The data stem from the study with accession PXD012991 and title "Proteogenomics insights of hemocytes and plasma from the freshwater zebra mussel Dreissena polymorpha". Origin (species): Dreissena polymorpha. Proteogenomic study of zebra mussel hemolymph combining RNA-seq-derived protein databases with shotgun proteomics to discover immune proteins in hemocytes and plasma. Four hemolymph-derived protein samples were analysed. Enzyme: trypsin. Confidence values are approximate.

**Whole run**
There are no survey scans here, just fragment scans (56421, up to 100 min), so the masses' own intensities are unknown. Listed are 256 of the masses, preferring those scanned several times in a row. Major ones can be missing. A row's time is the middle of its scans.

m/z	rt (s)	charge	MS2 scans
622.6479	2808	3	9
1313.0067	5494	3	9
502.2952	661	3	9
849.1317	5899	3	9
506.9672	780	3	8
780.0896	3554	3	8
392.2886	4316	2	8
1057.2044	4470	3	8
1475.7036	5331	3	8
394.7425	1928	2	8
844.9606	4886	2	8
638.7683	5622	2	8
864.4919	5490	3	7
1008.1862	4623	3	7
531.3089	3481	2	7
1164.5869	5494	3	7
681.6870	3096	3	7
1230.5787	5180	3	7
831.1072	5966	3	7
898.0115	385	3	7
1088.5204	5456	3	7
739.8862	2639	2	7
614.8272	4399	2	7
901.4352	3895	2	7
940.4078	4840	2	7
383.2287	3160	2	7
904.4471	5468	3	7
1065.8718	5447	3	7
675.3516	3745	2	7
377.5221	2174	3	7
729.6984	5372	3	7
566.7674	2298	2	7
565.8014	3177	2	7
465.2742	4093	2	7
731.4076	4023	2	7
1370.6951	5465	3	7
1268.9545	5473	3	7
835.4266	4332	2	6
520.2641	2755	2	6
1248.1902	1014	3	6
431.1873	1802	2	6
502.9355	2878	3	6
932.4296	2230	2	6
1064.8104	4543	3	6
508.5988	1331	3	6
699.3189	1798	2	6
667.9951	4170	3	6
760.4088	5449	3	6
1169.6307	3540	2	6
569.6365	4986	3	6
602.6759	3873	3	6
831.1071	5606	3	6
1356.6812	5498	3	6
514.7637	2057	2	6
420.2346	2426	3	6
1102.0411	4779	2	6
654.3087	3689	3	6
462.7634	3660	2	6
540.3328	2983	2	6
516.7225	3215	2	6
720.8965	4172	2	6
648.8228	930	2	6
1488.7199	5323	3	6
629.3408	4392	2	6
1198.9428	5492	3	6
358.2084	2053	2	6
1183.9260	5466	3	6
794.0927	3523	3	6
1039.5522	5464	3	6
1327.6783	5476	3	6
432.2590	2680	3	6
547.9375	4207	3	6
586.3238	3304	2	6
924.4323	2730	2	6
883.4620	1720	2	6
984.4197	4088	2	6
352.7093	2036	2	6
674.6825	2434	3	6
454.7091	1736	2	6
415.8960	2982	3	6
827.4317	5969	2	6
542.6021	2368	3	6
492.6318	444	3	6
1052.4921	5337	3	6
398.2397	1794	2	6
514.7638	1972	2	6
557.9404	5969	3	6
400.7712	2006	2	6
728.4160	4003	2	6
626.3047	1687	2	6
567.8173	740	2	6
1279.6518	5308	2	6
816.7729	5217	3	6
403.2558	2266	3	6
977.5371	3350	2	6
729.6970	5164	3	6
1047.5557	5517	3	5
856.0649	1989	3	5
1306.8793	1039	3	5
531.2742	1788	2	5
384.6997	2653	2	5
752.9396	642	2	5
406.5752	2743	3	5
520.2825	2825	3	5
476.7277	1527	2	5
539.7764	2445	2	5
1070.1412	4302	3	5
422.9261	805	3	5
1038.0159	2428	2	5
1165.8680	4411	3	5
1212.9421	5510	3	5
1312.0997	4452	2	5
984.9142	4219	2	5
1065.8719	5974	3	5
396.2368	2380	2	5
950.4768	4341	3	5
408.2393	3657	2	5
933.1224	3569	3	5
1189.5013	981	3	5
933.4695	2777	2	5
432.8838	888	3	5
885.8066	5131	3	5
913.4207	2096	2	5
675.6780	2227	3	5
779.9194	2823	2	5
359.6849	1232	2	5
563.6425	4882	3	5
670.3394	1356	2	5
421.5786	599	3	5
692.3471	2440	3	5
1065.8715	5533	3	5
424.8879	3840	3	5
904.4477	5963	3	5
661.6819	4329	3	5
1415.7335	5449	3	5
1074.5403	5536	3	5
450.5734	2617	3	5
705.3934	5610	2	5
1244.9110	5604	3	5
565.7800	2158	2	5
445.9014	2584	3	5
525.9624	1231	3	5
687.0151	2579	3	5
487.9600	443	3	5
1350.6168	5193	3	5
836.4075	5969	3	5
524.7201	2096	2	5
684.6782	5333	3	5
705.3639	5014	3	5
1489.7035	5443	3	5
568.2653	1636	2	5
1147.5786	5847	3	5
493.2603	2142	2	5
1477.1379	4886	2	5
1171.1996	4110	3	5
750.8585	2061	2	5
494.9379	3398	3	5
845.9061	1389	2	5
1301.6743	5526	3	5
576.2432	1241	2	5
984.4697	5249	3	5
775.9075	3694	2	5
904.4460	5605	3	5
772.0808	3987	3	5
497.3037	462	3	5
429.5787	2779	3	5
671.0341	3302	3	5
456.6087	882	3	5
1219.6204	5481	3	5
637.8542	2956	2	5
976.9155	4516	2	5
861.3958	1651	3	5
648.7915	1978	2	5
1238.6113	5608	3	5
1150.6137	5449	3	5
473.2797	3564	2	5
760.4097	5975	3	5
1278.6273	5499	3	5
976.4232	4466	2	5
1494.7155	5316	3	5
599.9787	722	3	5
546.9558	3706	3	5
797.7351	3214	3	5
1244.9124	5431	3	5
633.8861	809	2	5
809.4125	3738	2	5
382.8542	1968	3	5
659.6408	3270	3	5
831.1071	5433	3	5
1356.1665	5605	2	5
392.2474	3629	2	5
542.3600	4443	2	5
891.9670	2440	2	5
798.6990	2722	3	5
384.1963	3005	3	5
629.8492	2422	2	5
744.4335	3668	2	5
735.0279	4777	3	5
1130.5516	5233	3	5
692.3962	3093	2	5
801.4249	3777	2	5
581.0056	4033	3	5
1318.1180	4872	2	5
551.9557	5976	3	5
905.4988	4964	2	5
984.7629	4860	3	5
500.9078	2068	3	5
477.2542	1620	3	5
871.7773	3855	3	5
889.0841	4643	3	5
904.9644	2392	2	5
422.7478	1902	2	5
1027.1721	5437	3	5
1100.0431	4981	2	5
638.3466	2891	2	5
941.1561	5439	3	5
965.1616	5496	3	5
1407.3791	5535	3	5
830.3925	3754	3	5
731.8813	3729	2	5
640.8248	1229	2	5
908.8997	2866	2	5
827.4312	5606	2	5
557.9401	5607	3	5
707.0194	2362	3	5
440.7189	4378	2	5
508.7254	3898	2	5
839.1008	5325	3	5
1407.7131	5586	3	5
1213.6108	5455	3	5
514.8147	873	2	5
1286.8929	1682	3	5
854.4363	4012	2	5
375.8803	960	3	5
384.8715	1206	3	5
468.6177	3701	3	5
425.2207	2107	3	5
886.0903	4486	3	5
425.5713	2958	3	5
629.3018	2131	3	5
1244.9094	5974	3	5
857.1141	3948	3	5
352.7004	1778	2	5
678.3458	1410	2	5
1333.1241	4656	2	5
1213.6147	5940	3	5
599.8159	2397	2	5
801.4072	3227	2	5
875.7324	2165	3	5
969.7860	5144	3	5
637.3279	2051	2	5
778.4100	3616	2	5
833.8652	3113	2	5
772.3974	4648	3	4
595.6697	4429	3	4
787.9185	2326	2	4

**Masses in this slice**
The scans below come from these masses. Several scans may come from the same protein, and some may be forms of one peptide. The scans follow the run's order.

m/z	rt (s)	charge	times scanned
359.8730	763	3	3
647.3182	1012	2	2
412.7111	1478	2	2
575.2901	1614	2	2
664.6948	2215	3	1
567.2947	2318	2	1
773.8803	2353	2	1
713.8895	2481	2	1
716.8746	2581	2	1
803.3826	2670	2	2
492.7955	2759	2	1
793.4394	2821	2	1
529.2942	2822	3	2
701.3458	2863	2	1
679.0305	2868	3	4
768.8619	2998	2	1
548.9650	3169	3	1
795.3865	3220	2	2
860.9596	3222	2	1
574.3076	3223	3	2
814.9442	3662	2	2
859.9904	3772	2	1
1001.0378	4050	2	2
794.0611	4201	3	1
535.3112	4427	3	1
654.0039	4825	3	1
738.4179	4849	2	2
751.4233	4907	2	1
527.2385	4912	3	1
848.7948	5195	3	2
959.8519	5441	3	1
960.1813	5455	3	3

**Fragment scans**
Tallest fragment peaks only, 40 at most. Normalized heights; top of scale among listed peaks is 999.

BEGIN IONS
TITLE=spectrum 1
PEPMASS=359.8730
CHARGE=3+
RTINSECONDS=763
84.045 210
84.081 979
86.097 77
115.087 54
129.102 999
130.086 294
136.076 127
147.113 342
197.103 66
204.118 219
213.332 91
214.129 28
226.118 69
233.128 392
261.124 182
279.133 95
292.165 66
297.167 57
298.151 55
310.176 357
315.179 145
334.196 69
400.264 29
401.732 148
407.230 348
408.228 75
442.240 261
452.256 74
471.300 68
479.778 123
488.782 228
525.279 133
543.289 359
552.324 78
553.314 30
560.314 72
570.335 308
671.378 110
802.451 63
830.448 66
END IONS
Best match: TGRLDKPYK
Confidence: high, 99%
Protein: ADP/ATP translocase (DPMN_023716, A0A9D4RBM8)
Annotated peaks:
ion	m/z
imm K-NH3	84.081
imm L/I	86.097
y1-H2O	129.102
y1-NH3	130.086
imm Y	136.076
y1	147.113
y3²⁺	204.118
y2-H2O	292.165
b3-H2O	297.167
b3-NH3	298.151
y2	310.176
b3	315.179
y3	407.230
int. GRLD	442.240
y8-H2O²⁺	479.778
y8²⁺	488.782
b5-H2O	525.279
b5	543.289
b6	671.378

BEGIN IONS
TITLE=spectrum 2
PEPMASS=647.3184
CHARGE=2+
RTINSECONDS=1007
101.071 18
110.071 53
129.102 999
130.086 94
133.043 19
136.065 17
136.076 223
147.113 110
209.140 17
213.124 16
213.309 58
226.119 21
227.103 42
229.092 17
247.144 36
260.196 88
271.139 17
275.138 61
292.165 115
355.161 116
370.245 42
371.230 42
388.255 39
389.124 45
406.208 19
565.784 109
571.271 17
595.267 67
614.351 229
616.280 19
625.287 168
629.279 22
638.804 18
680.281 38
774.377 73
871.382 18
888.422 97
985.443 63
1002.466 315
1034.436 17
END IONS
Best match: YKNNC(cam)PEQLK
Confidence: high, 99%
Protein: MD-2-related lipid-recognition domain-containing protein (DPMN_188865, A0A9D4DSZ5)
Annotated peaks:
ion	m/z
imm Q	101.071
y1-H2O	129.102
y1-NH3	130.086
imm C(cam)	133.043
imm Y	136.076
y1	147.113
int. PE	227.103
int. NN	229.092
y2	260.196
b2-NH3	275.138
b2	292.165
int. PEQ	355.161
y3-H2O	370.245
y3-NH3	371.230
y3	388.255
int. NNC(cam)	389.124
b3	406.208
y9²⁺	565.784
y5	614.351
precursor-NH3²⁺	638.804
b5	680.281
y6	774.377
y7	888.422
y8-NH3	985.443
y8	1002.466
b8	1034.436

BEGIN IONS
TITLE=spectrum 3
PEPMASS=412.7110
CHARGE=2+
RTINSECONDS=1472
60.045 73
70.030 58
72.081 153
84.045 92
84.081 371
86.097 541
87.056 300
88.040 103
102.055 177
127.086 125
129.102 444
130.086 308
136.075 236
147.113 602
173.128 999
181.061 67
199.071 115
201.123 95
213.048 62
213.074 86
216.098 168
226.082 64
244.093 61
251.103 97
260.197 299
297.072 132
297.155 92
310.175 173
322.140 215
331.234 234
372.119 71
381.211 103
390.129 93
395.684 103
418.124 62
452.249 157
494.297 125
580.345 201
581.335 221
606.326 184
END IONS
Best match: NESYALK
Confidence: fairly high, 90%
Protein: ADP/ATP translocase (DPMN_023716, A0A9D4RBM8)
Annotated peaks:
ion	m/z
imm S	60.045
imm E-H2O	84.045
imm K-NH3	84.081
imm L/I	86.097
a1	87.056
imm E	102.055
y1-H2O	129.102
y1-NH3	130.086
imm Y	136.075
y1	147.113
a2	216.098
b2-H2O	226.082
b2	244.093
int. SY	251.103
y2	260.197
int. SYA	322.140
y3	331.234
y4	494.297
y5	581.335

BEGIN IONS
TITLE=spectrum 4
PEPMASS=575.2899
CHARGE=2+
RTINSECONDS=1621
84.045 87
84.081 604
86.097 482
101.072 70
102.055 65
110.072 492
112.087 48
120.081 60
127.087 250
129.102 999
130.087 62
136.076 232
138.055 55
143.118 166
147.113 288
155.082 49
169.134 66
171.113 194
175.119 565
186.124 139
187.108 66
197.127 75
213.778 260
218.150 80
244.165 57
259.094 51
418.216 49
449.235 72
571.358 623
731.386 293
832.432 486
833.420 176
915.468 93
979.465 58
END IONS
Best match: VAM(ox)TC(cam)PVVTR
Confidence: high, 99%
Protein: Heme-binding protein 2 (DPMN_129948, A0A9D4H5Q2)
Annotated peaks:
ion	m/z
imm R-NH3	112.087
a2	143.118
b2	171.113
y1	175.119
y5	571.358
y6	731.386
y7	832.432
y8-CH4SO	915.468
y8	979.465

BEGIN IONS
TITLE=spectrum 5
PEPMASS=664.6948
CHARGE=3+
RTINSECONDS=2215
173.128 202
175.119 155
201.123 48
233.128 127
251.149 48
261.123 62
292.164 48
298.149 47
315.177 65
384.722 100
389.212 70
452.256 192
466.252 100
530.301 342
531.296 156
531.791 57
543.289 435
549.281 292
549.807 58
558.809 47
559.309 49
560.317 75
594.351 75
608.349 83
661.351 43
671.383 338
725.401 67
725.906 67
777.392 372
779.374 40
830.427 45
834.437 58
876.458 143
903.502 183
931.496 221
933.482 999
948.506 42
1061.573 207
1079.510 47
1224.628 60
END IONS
Relative to scan 1, the neutral mass is about 914.47 Da heavier. The peaks in common include that scan's b3, b5 and b6. Shifted by that mass, divided by the ion's charge: scan 1's y1 to 1061.573 (y9 here), y2 to 1224.628 (y10 here), y3²⁺ to 661.351 (y11²⁺ here).
Best match: TGRLDKPYKGVIDC(cam)TLR
Confidence: high, 99%
Protein: ADP/ATP translocase (DPMN_023716, A0A9D4RBM8)
Annotated peaks:
ion	m/z
y1	175.119
int. PY-CO	233.128
int. PY	261.123
int. YK	292.164
b3-NH3	298.149
b3	315.177
b7²⁺	384.722
b8²⁺	466.252
b9²⁺	530.301
y9²⁺	531.296
b5	543.289
y4	549.281
b10-H2O²⁺	549.807
b10²⁺	558.809
b10²⁺ 13C	559.309
b11²⁺	608.349
y11²⁺	661.351
b6	671.383
y12²⁺	725.401
y12²⁺ 13C	725.906
y6	777.392
y7	876.458
a8	903.502
b8	931.496
y8	933.482
y9	1061.573
y10	1224.628

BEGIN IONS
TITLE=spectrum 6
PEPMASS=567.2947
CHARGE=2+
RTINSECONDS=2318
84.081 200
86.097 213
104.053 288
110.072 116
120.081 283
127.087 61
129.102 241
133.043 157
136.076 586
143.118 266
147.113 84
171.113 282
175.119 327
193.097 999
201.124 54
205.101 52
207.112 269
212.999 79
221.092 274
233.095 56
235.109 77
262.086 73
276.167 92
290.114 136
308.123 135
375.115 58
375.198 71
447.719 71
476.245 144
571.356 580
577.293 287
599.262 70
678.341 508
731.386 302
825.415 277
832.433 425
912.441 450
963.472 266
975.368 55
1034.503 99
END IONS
Against scan 4, the neutral mass is about 15.99 Da lighter. The peaks in common include that scan's b2, y1, y5, y6 and y7. Moved by the same mass: scan 4's y8 to 963.472.
Best match: VAMTC(cam)PVVTR
Confidence: high, 99%
Protein: Heme-binding protein 2 (DPMN_129948, A0A9D4H5Q2)
Annotated peaks:
ion	m/z
imm M	104.053
imm C(cam)	133.043
a2	143.118
b2	171.113
y1	175.119
y2	276.167
y5	571.356
y6	731.386
y7	832.433
y8	963.472
y9	1034.503
Apparently also in the isolation window: GYSFTTTAER, charge 2, m/z 566.77; its peaks: b2 221.092, b3 308.123, y3 375.198, y4 476.245, y5 577.293, y6 678.341, y7 825.415, y8 912.441

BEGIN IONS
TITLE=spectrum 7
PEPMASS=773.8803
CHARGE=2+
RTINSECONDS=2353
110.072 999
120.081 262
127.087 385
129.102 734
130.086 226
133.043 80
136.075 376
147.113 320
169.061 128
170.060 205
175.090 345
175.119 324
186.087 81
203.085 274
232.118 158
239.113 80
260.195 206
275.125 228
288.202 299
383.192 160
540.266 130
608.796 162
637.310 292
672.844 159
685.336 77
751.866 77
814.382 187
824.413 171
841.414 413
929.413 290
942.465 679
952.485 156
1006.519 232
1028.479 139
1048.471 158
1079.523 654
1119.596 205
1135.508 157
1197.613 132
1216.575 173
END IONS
Best match: AMFSSAKNESYALK
Confidence: fairly high, 90%
Protein: ADP/ATP translocase (DPMN_023716, A0A9D4RBM8)
Annotated peaks:
ion	m/z
imm F	120.081
y1-H2O	129.102
y1-NH3	130.086
imm Y	136.075
y1	147.113
a2	175.090
b2	203.085
y2	260.195
y12²⁺	672.844
y7	824.413
y9-NH3	1006.519
y11	1197.613

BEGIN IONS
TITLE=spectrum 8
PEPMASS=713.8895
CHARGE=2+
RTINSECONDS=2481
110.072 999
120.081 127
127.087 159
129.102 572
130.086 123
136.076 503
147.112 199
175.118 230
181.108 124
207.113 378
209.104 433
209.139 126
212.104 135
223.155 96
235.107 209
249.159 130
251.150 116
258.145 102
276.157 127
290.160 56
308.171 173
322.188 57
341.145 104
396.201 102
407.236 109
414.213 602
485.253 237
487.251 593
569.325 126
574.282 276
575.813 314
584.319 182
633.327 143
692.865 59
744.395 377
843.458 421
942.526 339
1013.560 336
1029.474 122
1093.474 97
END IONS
Best match: YLHAVVGLSPNEK
Confidence: high, 99%
Protein: Scavenger receptor class B member 1 (DPMN_097738, A0A9D4LDU4)
Annotated peaks:
ion	m/z
imm H	110.072
y1-H2O	129.102
y1-NH3	130.086
imm Y	136.076
y1	147.112
int. HA-CO	181.108
int. HA	209.104
int. PN	212.104
int. LH-CO	223.155
a2	249.159
int. LH	251.150
y2-H2O	258.145
y2	276.157
int. HAV	308.171
int. LHA	322.188
int. PNE	341.145
b3-H2O	396.201
b3	414.213
b4	485.253
y4	487.251
y5	574.282
y11²⁺	575.813
b5	584.319
y7	744.395
y8	843.458
y9	942.526
y10	1013.560

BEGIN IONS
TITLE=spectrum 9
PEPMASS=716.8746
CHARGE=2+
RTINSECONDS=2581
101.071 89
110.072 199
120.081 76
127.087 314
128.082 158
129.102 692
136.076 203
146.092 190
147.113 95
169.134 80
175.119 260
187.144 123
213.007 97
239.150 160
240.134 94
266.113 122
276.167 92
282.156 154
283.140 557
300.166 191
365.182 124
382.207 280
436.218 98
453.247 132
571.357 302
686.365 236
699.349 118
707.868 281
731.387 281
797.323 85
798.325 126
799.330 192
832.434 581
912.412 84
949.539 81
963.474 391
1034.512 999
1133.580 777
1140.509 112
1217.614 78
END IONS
Against scan 6, this peptide measures about 299.16 Da heavier. The peaks in common include scan 6's y1, y2, y5, y6, y7, y8 and y9.
Best match: QK(carb)VAMTC(cam)PVVTR
Confidence: fairly high, 90%
Protein: Heme-binding protein 2 (DPMN_129948, A0A9D4H5Q2)
Annotated peaks:
ion	m/z
a1	101.071
y1	175.119
y2	276.167
b2-H2O	282.156
b2-NH3	283.140
b2	300.166
b3-NH3	382.207
b4-NH3	453.247
y5	571.357
precursor-H2O²⁺	707.868
y6	731.387
y7	832.434
y8	963.474
y9	1034.512
y10	1133.580

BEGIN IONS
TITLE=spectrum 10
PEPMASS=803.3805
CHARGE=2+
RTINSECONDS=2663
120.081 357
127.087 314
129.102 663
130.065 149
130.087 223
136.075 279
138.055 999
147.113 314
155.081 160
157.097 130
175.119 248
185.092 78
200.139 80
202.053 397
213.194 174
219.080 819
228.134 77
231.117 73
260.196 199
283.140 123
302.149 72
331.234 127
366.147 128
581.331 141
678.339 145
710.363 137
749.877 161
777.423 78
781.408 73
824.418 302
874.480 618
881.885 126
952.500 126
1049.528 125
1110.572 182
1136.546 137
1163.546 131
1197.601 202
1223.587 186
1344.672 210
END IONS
Best match: not identified

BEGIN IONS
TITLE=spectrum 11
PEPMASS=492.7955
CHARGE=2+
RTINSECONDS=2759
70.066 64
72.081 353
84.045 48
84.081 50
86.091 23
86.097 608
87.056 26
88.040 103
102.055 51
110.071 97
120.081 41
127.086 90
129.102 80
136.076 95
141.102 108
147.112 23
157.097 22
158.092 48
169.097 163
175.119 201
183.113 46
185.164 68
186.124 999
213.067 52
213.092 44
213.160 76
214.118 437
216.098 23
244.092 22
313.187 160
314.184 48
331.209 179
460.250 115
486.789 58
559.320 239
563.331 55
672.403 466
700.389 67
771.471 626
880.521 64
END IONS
Best match: NVVLVEGVR
Confidence: high, 99%
Protein: Trifunctional enzyme subunit beta, mitochondrial (DPMN_081058, A0A9D3Y8A4)
Annotated peaks:
ion	m/z
imm V	72.081
imm E-H2O	84.045
imm L/I	86.097
a1	87.056
imm E	102.055
int. GV-CO	129.102
int. GV	157.097
y1-NH3	158.092
y1	175.119
int. VL-CO	185.164
a2	186.124
int. VL	213.160
b2	214.118
b3	313.187
y3-NH3	314.184
y3	331.209
y4	460.250
y5	559.320
y6	672.403
y7	771.471

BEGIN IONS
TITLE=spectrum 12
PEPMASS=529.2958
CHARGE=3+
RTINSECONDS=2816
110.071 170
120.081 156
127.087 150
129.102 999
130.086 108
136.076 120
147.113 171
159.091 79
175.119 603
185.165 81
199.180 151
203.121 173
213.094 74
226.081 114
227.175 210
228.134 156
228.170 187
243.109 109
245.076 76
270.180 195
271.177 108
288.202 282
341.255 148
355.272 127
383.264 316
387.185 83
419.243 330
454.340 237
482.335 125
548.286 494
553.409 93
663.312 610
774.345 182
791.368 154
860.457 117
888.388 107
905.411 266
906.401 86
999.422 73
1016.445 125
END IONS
Best match: VKLLVQNQDEMIR
Confidence: high, 99%
Protein: ADP/ATP translocase (DPMN_023716, A0A9D4RBM8)
Annotated peaks:
ion	m/z
y1	175.119
int. LL-CO	199.180
int. LL	227.175
int. VQ	228.134
b2	228.170
int. QN	243.109
int. DE	245.076
y2-NH3	271.177
y2	288.202
b3	341.255
int. KLL	355.272
y6-H2O²⁺	387.185
y3	419.243
b4	454.340
y4	548.286
b5	553.409
y5	663.312
y6-NH3	774.345
y6	791.368
y7-NH3	888.388
y7	905.411
y8-NH3	1016.445

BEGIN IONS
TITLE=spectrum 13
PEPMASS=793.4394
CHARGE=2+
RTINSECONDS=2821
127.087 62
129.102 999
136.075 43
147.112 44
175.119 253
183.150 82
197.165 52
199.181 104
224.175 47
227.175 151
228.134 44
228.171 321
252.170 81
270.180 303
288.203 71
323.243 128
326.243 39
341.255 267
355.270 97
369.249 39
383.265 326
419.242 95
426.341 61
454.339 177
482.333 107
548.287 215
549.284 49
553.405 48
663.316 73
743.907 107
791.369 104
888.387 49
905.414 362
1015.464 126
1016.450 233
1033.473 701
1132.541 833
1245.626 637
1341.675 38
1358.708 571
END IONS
Same neutral mass as scan 12, in a different charge state and at about the same time. Shared peaks include that scan's b5, y1, y2, y3, y4, y5, y6 and y7.
Best match: VKLLVQNQDEMIR
Confidence: high, 99%
Protein: ADP/ATP translocase (DPMN_023716, A0A9D4RBM8)
Annotated peaks:
ion	m/z
y1	175.119
int. LL-CO	199.181
int. LL	227.175
int. VQ	228.134
b2	228.171
y2	288.203
b3-H2O	323.243
int. LLV	326.243
b3	341.255
int. KLL	355.270
y3	419.242
a4	426.341
b4	454.339
y4	548.287
b5	553.405
y5	663.316
y12²⁺	743.907
y6	791.369
y7-NH3	888.387
y7	905.414
y8-H2O	1015.464
y8-NH3	1016.450
y8	1033.473
y9	1132.541
y10	1245.626
y11-NH3	1341.675
y11	1358.708

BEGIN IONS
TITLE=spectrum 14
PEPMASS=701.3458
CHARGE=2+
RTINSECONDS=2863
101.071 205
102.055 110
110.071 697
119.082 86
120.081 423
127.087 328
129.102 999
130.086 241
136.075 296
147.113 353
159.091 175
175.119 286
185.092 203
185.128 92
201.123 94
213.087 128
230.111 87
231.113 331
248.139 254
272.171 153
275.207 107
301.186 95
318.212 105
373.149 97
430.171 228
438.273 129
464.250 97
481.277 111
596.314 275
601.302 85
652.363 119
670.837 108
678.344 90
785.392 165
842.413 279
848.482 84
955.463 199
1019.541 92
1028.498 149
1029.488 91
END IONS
Best match: QFNGM(ox)IDVYK(carb)K
Confidence: low, 40%
Lower-ranked matches: none of these [low, 60%]
Protein: ADP/ATP translocase (DPMN_023716, A0A9D4RBM8), if the peptide is right
Annotated peaks:
ion	m/z
a1	101.071
imm F	120.081
y1-H2O	129.102
y1-NH3	130.086
imm Y	136.075
y1	147.113
a2	248.139
y2-NH3	301.186
y2	318.212
b3-NH3	373.149
b4-NH3	430.171
y3-NH3	464.250
y3	481.277
y5-NH3	678.344

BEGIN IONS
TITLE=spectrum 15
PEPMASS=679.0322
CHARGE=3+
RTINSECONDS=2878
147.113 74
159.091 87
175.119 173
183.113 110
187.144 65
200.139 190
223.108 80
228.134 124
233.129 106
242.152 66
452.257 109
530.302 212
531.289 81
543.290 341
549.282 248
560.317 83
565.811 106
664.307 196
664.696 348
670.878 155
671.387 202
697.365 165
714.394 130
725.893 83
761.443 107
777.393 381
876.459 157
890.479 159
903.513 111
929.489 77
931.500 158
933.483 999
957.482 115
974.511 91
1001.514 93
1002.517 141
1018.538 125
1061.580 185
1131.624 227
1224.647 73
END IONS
Compared with scan 5, the neutral mass is about 43.01 Da heavier. The peaks in common include that scan's y1, y4, y6, y7, y8, y9, y9²⁺ and y10. Shifted by that mass: scan 5's b6 to 714.394, b8 to 974.511.
Best match: TGRLDK(carb)PYKGVIDC(cam)TLR
Confidence: fairly high, 90%
Protein: ADP/ATP translocase (DPMN_023716, A0A9D4RBM8)
Annotated peaks:
ion	m/z
y1	175.119
y9²⁺	531.289
b5	543.290
y4	549.282
int. K(carb)PYK	560.317
y5	664.307
b6-NH3	697.365
b6	714.394
y6	777.393
y7	876.459
y8	933.483
b8-NH3	957.482
b8	974.511
y9	1061.580
y10	1224.647

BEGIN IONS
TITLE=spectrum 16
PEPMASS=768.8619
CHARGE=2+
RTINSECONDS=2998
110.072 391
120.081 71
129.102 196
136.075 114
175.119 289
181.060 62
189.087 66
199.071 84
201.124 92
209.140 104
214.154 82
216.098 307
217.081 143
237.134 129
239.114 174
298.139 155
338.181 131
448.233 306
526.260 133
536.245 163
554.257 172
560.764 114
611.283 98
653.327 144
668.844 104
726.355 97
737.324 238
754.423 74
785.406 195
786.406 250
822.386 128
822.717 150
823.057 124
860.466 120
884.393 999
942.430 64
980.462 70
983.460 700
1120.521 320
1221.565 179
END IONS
Best match: DTVTHVFSSDIC(cam)R
Confidence: high, 99%
Protein: Scavenger receptor class B member 1 (DPMN_097738, A0A9D4LDU4)
Annotated peaks:
ion	m/z
imm H	110.072
imm F	120.081
y1	175.119
a2	189.087
b2-H2O	199.071
int. TV	201.124
int. HV-CO	209.140
b2	217.081
int. HV	237.134
int. TH	239.114
b3-H2O	298.139
int. VTH	338.181
y3	448.233
a5	526.260
b5-H2O	536.245
b5	554.257
y9²⁺	560.764
y10²⁺	611.283
b6	653.327
y6	737.324
y7	884.393
y8	983.460
y9	1120.521
y10	1221.565

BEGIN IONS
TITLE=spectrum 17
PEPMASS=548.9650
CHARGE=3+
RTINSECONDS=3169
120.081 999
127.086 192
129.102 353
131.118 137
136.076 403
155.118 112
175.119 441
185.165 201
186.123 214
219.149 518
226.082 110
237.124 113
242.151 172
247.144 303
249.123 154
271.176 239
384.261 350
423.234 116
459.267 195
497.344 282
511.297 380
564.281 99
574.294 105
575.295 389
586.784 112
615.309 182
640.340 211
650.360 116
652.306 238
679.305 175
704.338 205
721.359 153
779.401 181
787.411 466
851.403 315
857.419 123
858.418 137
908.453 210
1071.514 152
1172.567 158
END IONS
Best match: VK(carb)LLVQNQDEM(ox)IR
Confidence: low, 60%
Lower-ranked matches: (carb)-VKLLVQNQDEM(ox)IR [very low, 30%]
Positional isomers that this scan does not fully resolve.
Protein: ADP/ATP translocase (DPMN_023716, A0A9D4RBM8)
Annotated peaks, taking the likeliest candidate:
ion	m/z
b2-H2O²⁺	127.086
y1	175.119
b2	271.176
b3	384.261
b4	497.344
y4	564.281
y5-CH4SO	615.309
y5	679.305

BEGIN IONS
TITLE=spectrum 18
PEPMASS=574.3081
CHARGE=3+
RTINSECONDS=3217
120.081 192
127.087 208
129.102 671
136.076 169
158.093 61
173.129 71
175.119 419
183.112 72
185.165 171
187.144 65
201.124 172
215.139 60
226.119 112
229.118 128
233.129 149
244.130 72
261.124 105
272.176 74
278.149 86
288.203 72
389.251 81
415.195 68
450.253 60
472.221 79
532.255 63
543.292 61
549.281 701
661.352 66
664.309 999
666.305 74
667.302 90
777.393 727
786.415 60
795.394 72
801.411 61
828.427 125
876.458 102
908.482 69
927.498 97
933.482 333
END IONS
Against scan 15, this peptide measures about 314.17 Da lighter. Shared peaks include that scan's y1, y4, y5, y6, y7 and y8. Moved by the same mass: that scan's b5 to 229.118 (b2 here).
Best match: LDK(carb)PYKGVIDC(cam)TLR
Confidence: medium, 75%
Lower-ranked matches: LDKPYK(carb)GVIDC(cam)TLR [very low, 15%]
Positional isomers that this scan does not fully resolve.
Protein: ADP/ATP translocase (DPMN_023716, A0A9D4RBM8)
Annotated peaks, taking the likeliest candidate:
ion	m/z
imm Y	136.076
y1-NH3	158.093
y1	175.119
int. TL-CO	187.144
a2	201.124
int. TL	215.139
b2	229.118
int. PY-CO	233.129
int. PY	261.124
y2	288.203
y3	389.251
y4-NH3	532.255
y4	549.281
y11²⁺	661.352
y5	664.309
y6	777.393
b7-NH3	828.427
y7	876.458
b8-NH3	927.498
y8	933.482

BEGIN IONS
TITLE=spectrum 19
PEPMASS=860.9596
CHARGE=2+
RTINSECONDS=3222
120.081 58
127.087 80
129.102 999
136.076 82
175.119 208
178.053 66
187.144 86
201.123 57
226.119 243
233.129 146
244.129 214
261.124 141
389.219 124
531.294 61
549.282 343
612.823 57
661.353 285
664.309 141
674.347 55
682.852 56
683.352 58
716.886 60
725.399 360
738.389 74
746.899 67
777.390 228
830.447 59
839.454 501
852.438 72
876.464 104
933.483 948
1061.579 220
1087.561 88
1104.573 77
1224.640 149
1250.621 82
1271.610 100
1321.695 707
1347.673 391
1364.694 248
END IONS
Best match: no peptide assigned

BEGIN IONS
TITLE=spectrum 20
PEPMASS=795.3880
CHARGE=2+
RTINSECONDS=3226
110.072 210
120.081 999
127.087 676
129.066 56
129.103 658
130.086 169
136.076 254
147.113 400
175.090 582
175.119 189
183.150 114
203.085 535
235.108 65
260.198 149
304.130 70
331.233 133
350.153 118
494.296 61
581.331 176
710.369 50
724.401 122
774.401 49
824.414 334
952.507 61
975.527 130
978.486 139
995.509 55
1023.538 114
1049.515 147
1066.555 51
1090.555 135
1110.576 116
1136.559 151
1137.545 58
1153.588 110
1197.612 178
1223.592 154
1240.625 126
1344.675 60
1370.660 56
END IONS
Compared with scan 7, this peptide measures about 43.02 Da heavier. Recurring here: scan 7's b2, y1, y2 and y7. Moved by the same mass: that scan's y11 to 1240.625.
Best match: AMFSSAK(carb)NESYALK
Confidence: fairly high, 90%
Protein: ADP/ATP translocase (DPMN_023716, A0A9D4RBM8)
Annotated peaks:
ion	m/z
imm F	120.081
y1-H2O	129.103
y1-NH3	130.086
imm Y	136.076
y1	147.113
a2	175.090
b2	203.085
int. FS	235.108
y2	260.198
y3	331.233
b3	350.153
y4	494.296
y5	581.331
y6	710.369
y7	824.414
y8-NH3	978.486
y8	995.509
y9-NH3	1049.515
y9	1066.555
y10-NH3	1136.559
y10	1153.588
y11-NH3	1223.592
y11	1240.625
y12-NH3	1370.660

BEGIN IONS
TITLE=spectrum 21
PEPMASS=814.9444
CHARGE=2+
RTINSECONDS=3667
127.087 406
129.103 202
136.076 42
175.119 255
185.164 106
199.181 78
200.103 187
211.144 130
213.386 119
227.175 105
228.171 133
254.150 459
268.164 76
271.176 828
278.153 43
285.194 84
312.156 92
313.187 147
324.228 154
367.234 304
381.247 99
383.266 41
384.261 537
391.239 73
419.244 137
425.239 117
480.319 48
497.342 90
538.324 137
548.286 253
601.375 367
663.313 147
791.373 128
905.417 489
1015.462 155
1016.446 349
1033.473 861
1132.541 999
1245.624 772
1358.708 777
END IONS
Against scan 12, this peptide measures about 43.01 Da heavier. Recurring here: that scan's y1, y3, y4, y5, y6 and y7. Moved by the same mass: scan 12's b2 to 271.176, b3 to 384.261, b4 to 497.342.
Best match: VK(carb)LLVQNQDEMIR
Confidence: fairly high, 85%
Lower-ranked matches: none of these [very low, 15%]
Protein: ADP/ATP translocase (DPMN_023716, A0A9D4RBM8)
Annotated peaks:
ion	m/z
y1	175.119
int. LL-CO	199.181
int. LL	227.175
b2-NH3	254.150
b2	271.176
int. K(carb)L	285.194
b3-NH3	367.234
b3	384.261
y3	419.244
b4-NH3	480.319
b4	497.342
y4	548.286
y5	663.313
y6	791.373
y7	905.417
y8-H2O	1015.462
y8-NH3	1016.446
y8	1033.473
y9	1132.541
y10	1245.624
y11	1358.708

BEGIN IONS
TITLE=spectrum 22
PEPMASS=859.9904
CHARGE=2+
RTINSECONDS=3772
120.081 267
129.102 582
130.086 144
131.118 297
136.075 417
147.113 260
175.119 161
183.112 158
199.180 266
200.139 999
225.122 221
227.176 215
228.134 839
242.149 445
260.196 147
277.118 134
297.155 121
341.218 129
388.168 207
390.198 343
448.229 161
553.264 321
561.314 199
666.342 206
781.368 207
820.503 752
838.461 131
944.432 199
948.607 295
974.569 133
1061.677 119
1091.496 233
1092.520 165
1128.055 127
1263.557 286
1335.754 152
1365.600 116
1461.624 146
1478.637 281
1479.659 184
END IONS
Best match: unassigned
Several fragments fit a peptide of similar m/z: IQNTGDFYDLYGGEK, charge 2, m/z 860.40; its peaks: y1 147.113, b2 242.149, y4 390.198, y5 553.264, y6 666.342, y7 781.368, y8 944.432, y11 1263.557, y13 1478.637

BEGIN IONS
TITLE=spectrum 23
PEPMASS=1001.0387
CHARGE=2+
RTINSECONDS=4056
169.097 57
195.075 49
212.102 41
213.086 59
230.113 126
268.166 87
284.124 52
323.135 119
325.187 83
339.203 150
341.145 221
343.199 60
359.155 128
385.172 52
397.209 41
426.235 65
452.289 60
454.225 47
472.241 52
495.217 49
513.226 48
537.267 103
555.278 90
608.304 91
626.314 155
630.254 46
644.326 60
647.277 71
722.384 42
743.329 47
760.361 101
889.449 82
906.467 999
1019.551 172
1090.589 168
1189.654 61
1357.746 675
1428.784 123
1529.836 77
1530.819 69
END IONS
Best match: ETQLTAPAVAIPSGNYQIK
Confidence: high, 99%
Protein: MD-2-related lipid-recognition domain-containing protein (DPMN_188865, A0A9D4DSZ5)
Annotated peaks:
ion	m/z
int. AP	169.097
int. TQ-H2O	212.102
b2-H2O	213.086
int. TQ	230.113
int. PAV	268.166
int. TQL-H2O	325.187
int. APAV	339.203
b3-H2O	341.145
int. TQL	343.199
b3	359.155
int. PAVAI	452.289
b4-H2O	454.225
b4	472.241
b5-H2O	555.278
b6-H2O	626.314
b6	644.326
int. PSGNYQ	647.277
y6	722.384
y8-NH3	889.449
y8	906.467
y9	1019.551
y10	1090.589
y11	1189.654
y13	1357.746
y14	1428.784
y15	1529.836

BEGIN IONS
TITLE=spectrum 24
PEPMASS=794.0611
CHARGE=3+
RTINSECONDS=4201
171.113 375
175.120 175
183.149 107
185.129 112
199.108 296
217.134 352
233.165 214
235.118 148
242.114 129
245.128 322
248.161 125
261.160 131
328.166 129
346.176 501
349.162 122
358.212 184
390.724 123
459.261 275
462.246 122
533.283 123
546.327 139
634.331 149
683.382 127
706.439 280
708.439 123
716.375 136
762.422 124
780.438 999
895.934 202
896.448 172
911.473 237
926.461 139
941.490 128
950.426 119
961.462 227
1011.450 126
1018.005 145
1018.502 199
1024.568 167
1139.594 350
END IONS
Best match: TPFLMSGTDYKDLMPHNLATK
Confidence: high, 99%
Protein: Trifunctional enzyme subunit beta, mitochondrial (DPMN_081058, A0A9D3Y8A4)
Annotated peaks:
ion	m/z
a2	171.113
int. LA	185.129
b2	199.108
int. PF-CO	217.134
int. FL-CO	233.165
int. PH	235.118
int. PF	245.128
y2	248.161
int. FL	261.160
b3-H2O	328.166
b3	346.176
int. PHN	349.162
int. PFL	358.212
y7²⁺	390.724
b4	459.261
int. PHNL	462.246
int. PHNLA	533.283
y5	546.327
int. PHNLAT	634.331
y6	683.382
y7-H2O	762.422
y7	780.438
y16²⁺	895.934
y8	911.473
b9	950.426
y17²⁺	961.462
y18²⁺	1018.005
y18²⁺ 13C	1018.502
y9	1024.568
y10	1139.594

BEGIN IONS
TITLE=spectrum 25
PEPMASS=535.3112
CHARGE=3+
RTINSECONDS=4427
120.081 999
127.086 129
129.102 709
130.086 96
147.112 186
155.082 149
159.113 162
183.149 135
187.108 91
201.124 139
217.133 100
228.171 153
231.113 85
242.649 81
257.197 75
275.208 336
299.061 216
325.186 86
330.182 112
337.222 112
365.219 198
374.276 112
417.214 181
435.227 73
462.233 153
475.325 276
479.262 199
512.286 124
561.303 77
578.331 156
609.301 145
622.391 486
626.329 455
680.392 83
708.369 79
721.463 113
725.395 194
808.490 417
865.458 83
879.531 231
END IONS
Best match: FPGPINVASVFTVKK
Confidence: high, 99%
Protein: MD-2-related lipid-recognition domain-containing protein (DPMN_188865, A0A9D4DSZ5)
Annotated peaks:
ion	m/z
imm F	120.081
int. PG-CO	127.086
y1-H2O	129.102
y1-NH3	130.086
y1	147.112
int. PG	155.082
int. SV-CO	159.113
int. SV	187.108
int. TV	201.124
a2	217.133
int. VK	228.171
y2-H2O	257.197
y2	275.208
int. PIN	325.186
int. PGPI	365.219
y3	374.276
y4	475.325
int. PGPIN	479.262
b5	512.286
int. PGPINV	578.331
b6-NH3	609.301
y5	622.391
b6	626.329
b7-NH3	708.369
y6	721.463
b7	725.395
y7	808.490
b9-H2O	865.458
y8	879.531

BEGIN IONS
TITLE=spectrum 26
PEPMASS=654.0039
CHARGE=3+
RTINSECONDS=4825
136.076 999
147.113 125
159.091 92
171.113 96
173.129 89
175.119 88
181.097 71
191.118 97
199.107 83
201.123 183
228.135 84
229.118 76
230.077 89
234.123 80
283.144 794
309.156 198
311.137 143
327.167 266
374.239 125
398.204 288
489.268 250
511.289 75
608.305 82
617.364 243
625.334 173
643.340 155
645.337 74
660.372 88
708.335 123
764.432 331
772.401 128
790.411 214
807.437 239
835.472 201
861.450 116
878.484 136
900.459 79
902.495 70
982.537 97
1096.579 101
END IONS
Best match: no reliable match

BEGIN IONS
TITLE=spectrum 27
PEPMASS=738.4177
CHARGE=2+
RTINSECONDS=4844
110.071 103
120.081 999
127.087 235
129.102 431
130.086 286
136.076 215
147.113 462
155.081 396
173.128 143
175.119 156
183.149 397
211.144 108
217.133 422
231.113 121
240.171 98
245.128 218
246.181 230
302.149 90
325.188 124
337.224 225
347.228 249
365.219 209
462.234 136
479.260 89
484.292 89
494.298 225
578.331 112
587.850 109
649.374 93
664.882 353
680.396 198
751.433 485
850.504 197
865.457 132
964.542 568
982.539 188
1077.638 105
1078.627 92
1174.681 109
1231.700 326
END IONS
Compared with scan 25, the neutral mass is about 128.09 Da lighter. Recurring here: scan 25's y1. Shifted by that mass: scan 25's y3 to 246.181 (y2 here), y4 to 347.228 (y3 here), y5 to 494.298 (y4 here), y7 to 680.396 (y6 here), y8 to 751.433 (y7 here).
Best match: FPGPINVASVFTVK
Confidence: high, 99%
Protein: MD-2-related lipid-recognition domain-containing protein (DPMN_188865, A0A9D4DSZ5)
Annotated peaks:
ion	m/z
imm F	120.081
int. PG-CO	127.087
y1-H2O	129.102
y1-NH3	130.086
y1	147.113
int. PG	155.081
int. PI-CO	183.149
int. PI	211.144
a2	217.133
b2	245.128
y2	246.181
b3	302.149
int. PIN	325.188
y3	347.228
int. PGPI	365.219
int. PGPIN	479.260
y4	494.298
int. PGPINV	578.331
y11²⁺	587.850
y13²⁺	664.882
y6	680.396
y7	751.433
y8	850.504
b9-H2O	865.457
y9	964.542
b10	982.539
y10	1077.638
y11	1174.681
y12	1231.700

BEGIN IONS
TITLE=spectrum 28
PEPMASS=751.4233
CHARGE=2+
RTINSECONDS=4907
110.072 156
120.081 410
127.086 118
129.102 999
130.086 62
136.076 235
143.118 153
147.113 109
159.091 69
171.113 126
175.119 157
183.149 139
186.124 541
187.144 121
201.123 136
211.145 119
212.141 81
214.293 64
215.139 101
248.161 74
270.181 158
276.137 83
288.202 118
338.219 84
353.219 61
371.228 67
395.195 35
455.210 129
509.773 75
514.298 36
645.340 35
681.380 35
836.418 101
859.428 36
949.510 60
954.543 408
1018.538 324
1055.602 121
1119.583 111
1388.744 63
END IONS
Best match: LGVLTPLM(ox)FPEIR
Confidence: high, 99%
Protein: Thioredoxin domain-containing protein (DPMN_088723, A0A9D4QXI4)
Annotated peaks:
ion	m/z
imm F	120.081
a2	143.118
b2	171.113
y1	175.119
b3	270.181
y2	288.202
int. GVLT	371.228
y8²⁺	509.773
y4	514.298
y8-CH4SO	954.543
y8	1018.538
y9	1119.583

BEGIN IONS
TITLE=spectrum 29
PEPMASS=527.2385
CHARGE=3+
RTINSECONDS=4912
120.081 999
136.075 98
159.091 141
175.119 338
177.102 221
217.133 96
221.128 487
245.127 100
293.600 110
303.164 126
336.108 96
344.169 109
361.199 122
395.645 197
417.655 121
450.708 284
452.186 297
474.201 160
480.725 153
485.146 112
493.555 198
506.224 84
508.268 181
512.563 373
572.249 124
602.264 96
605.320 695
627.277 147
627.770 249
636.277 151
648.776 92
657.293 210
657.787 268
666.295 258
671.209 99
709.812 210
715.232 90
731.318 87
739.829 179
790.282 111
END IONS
Best match: TFQNEGFLPFWR with a calcium ion in place of two protons (+37.947 Da); the site is not settled
Confidence: fairly high, 90%
Protein: ADP/ATP translocase (DPMN_023716, A0A9D4RBM8)
Annotated peaks:
ion	m/z
imm F	120.081
imm W	159.091
y1	175.119
int. PF-CO	217.133
a2	221.128
int. PF	245.127
y4²⁺	303.164
y2-NH3	344.169
y2	361.199
b4-NH3	474.201
y11³⁺	493.555
y3	508.268
y9²⁺	602.264
y4	605.320
y10-H2O²⁺	657.293
y10-NH3²⁺	657.787
y10²⁺	666.295
b6	715.232
y11-NH3²⁺	731.318
y11²⁺	739.829

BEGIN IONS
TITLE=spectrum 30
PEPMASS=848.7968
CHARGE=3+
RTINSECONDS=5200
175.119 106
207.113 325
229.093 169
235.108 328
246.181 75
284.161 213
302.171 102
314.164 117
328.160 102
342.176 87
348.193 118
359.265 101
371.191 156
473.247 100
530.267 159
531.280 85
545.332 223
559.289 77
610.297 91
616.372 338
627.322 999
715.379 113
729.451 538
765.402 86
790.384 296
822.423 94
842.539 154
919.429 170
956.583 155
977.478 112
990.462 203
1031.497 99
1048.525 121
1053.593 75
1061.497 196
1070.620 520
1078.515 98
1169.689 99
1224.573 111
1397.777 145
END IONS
Best match: no confident match
Several fragments fit a peptide of similar m/z: STLINSLFLTDLYAAEYPGPSNR, charge 3, m/z 848.10; its peaks: y1 175.119, b3 302.171, y4 473.247, y5 530.267, y6 627.322, y7 790.384, y8 919.429, y9 990.462, y10 1061.497

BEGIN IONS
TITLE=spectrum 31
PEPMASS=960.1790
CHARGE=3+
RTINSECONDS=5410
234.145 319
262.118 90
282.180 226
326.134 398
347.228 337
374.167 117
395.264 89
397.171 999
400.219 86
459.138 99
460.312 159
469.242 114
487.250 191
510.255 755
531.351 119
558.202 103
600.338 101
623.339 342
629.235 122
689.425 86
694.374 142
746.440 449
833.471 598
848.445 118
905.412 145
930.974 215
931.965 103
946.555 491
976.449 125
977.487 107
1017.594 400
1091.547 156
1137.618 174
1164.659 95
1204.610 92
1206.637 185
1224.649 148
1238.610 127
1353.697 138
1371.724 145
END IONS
Best match: GEPALIASDK(carb)ISFVENFALSGSAAIISK
Confidence: low, 40%
Lower-ranked matches: none of these [low, 60%]
Protein: ADP/ATP translocase (DPMN_023716, A0A9D4RBM8), if the peptide is right
Annotated peaks:
ion	m/z
y2	234.145
int. PAL	282.180
y3	347.228
int. SDK(carb)	374.167
int. PALI	395.264
int. DK(carb)I	400.219
y4	460.312
int. SDK(carb)I	487.250
y5	531.351
y7	689.425
y8	746.440
y9	833.471
y10	946.555
y11	1017.594
y12	1164.659

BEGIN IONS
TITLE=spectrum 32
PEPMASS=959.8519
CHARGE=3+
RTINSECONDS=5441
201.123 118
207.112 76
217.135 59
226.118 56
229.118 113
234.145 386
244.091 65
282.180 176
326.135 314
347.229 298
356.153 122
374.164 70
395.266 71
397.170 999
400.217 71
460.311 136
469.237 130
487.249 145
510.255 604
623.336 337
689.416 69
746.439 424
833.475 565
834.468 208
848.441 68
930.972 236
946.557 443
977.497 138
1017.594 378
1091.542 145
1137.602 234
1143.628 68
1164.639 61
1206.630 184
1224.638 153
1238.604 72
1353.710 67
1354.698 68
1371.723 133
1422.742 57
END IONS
Best match: (ac)-GEPALIASDKISFVENFALSGSAAIISK
Confidence: fairly high, 90%
Protein: ADP/ATP translocase (DPMN_023716, A0A9D4RBM8)
Annotated peaks:
ion	m/z
int. IS	201.123
int. VE	229.118
y2	234.145
int. EN	244.091
int. PAL	282.180
b3	326.135
y3	347.229
int. PALI	395.266
b4	397.170
y4	460.311
b5	510.255
b6	623.336
y7	689.416
y8	746.439
y9	833.475
b16-H2O²⁺	848.441
b17²⁺	930.972
y10	946.557
y11	1017.594
b11	1137.602
b12-H2O	1206.630
b12	1224.638
b13-H2O	1353.710
b13-NH3	1354.698
b13	1371.723

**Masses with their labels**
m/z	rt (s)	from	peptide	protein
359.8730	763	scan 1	TGRLDKPYK	ADP/ATP translocase (A0A9D4RBM8)
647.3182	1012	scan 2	YKNNC(cam)PEQLK	MD-2-related lipid-recognition domain-containing protein (A0A9D4DSZ5)
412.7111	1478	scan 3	NESYALK	ADP/ATP translocase (A0A9D4RBM8)
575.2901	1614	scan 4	VAM(ox)TC(cam)PVVTR	Heme-binding protein 2 (A0A9D4H5Q2)
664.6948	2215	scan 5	TGRLDKPYKGVIDC(cam)TLR	ADP/ATP translocase (A0A9D4RBM8)
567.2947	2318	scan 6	VAMTC(cam)PVVTR	Heme-binding protein 2 (A0A9D4H5Q2)
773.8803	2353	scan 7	AMFSSAKNESYALK	ADP/ATP translocase (A0A9D4RBM8)
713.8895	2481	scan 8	YLHAVVGLSPNEK	Scavenger receptor class B member 1 (A0A9D4LDU4)
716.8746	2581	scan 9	QK(carb)VAMTC(cam)PVVTR	Heme-binding protein 2 (A0A9D4H5Q2)
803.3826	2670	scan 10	not assigned	-
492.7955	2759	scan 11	NVVLVEGVR	Trifunctional enzyme subunit beta, mitochondrial (A0A9D3Y8A4)
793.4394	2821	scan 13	VKLLVQNQDEMIR	ADP/ATP translocase (A0A9D4RBM8)
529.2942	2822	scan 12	VKLLVQNQDEMIR	ADP/ATP translocase (A0A9D4RBM8)
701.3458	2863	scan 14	QFNGM(ox)IDVYK(carb)K (only a guess)	ADP/ATP translocase (A0A9D4RBM8), if the peptide is right
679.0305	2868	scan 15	TGRLDK(carb)PYKGVIDC(cam)TLR	ADP/ATP translocase (A0A9D4RBM8)
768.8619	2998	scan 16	DTVTHVFSSDIC(cam)R	Scavenger receptor class B member 1 (A0A9D4LDU4)
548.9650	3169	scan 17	VK(carb)LLVQNQDEM(ox)IR (site uncertain)	ADP/ATP translocase (A0A9D4RBM8)
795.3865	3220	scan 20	AMFSSAK(carb)NESYALK	ADP/ATP translocase (A0A9D4RBM8)
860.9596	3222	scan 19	not assigned	-
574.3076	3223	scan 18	LDK(carb)PYKGVIDC(cam)TLR (site uncertain)	ADP/ATP translocase (A0A9D4RBM8)
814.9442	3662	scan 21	VK(carb)LLVQNQDEMIR	ADP/ATP translocase (A0A9D4RBM8)
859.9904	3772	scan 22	not assigned	-
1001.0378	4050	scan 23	ETQLTAPAVAIPSGNYQIK	MD-2-related lipid-recognition domain-containing protein (A0A9D4DSZ5)
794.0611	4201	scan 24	TPFLMSGTDYKDLMPHNLATK	Trifunctional enzyme subunit beta, mitochondrial (A0A9D3Y8A4)
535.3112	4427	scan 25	FPGPINVASVFTVKK	MD-2-related lipid-recognition domain-containing protein (A0A9D4DSZ5)
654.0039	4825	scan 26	not assigned	-
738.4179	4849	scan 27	FPGPINVASVFTVK	MD-2-related lipid-recognition domain-containing protein (A0A9D4DSZ5)
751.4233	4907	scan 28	LGVLTPLM(ox)FPEIR	Thioredoxin domain-containing protein (A0A9D4QXI4)
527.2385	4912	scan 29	TFQNEGFLPFWR with a calcium ion in place of two protons (+37.947 Da) (unlocalised)	ADP/ATP translocase (A0A9D4RBM8)
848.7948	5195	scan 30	not assigned	-
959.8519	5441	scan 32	(ac)-GEPALIASDKISFVENFALSGSAAIISK	ADP/ATP translocase (A0A9D4RBM8)
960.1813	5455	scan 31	GEPALIASDK(carb)ISFVENFALSGSAAIISK (only a guess)	ADP/ATP translocase (A0A9D4RBM8), if the peptide is right

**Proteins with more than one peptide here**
- Scans 1, 3, 5, 7, 12, 13, 15, 17, 18, 20, 21, 29 and 32: 8 peptides of ADP/ATP translocase (DPMN_023716, A0A9D4RBM8). These scans cover residues 2-29, 38-79 and 104-117 of its 310 residues. Scans 14 and 31 may belong here too.
- Scans 2, 23, 25 and 27: 4 peptides of MD-2-related lipid-recognition domain-containing protein (DPMN_188865, A0A9D4DSZ5). These scans cover residues 88-102, 140-149 and 168-186 of its 206 residues.
- Scans 4, 6 and 9: 2 peptides of Heme-binding protein 2 (DPMN_129948, A0A9D4H5Q2). These scans cover residues 47-58 of its 163 residues.
- Scans 8 and 16: 2 peptides of Scavenger receptor class B member 1 (DPMN_097738, A0A9D4LDU4). These scans cover residues 269-281 and 363-375 of its 410 residues.
- Scans 11 and 24: 2 peptides of Trifunctional enzyme subunit beta, mitochondrial (DPMN_081058, A0A9D3Y8A4). These scans cover residues 46-75 of its 403 residues.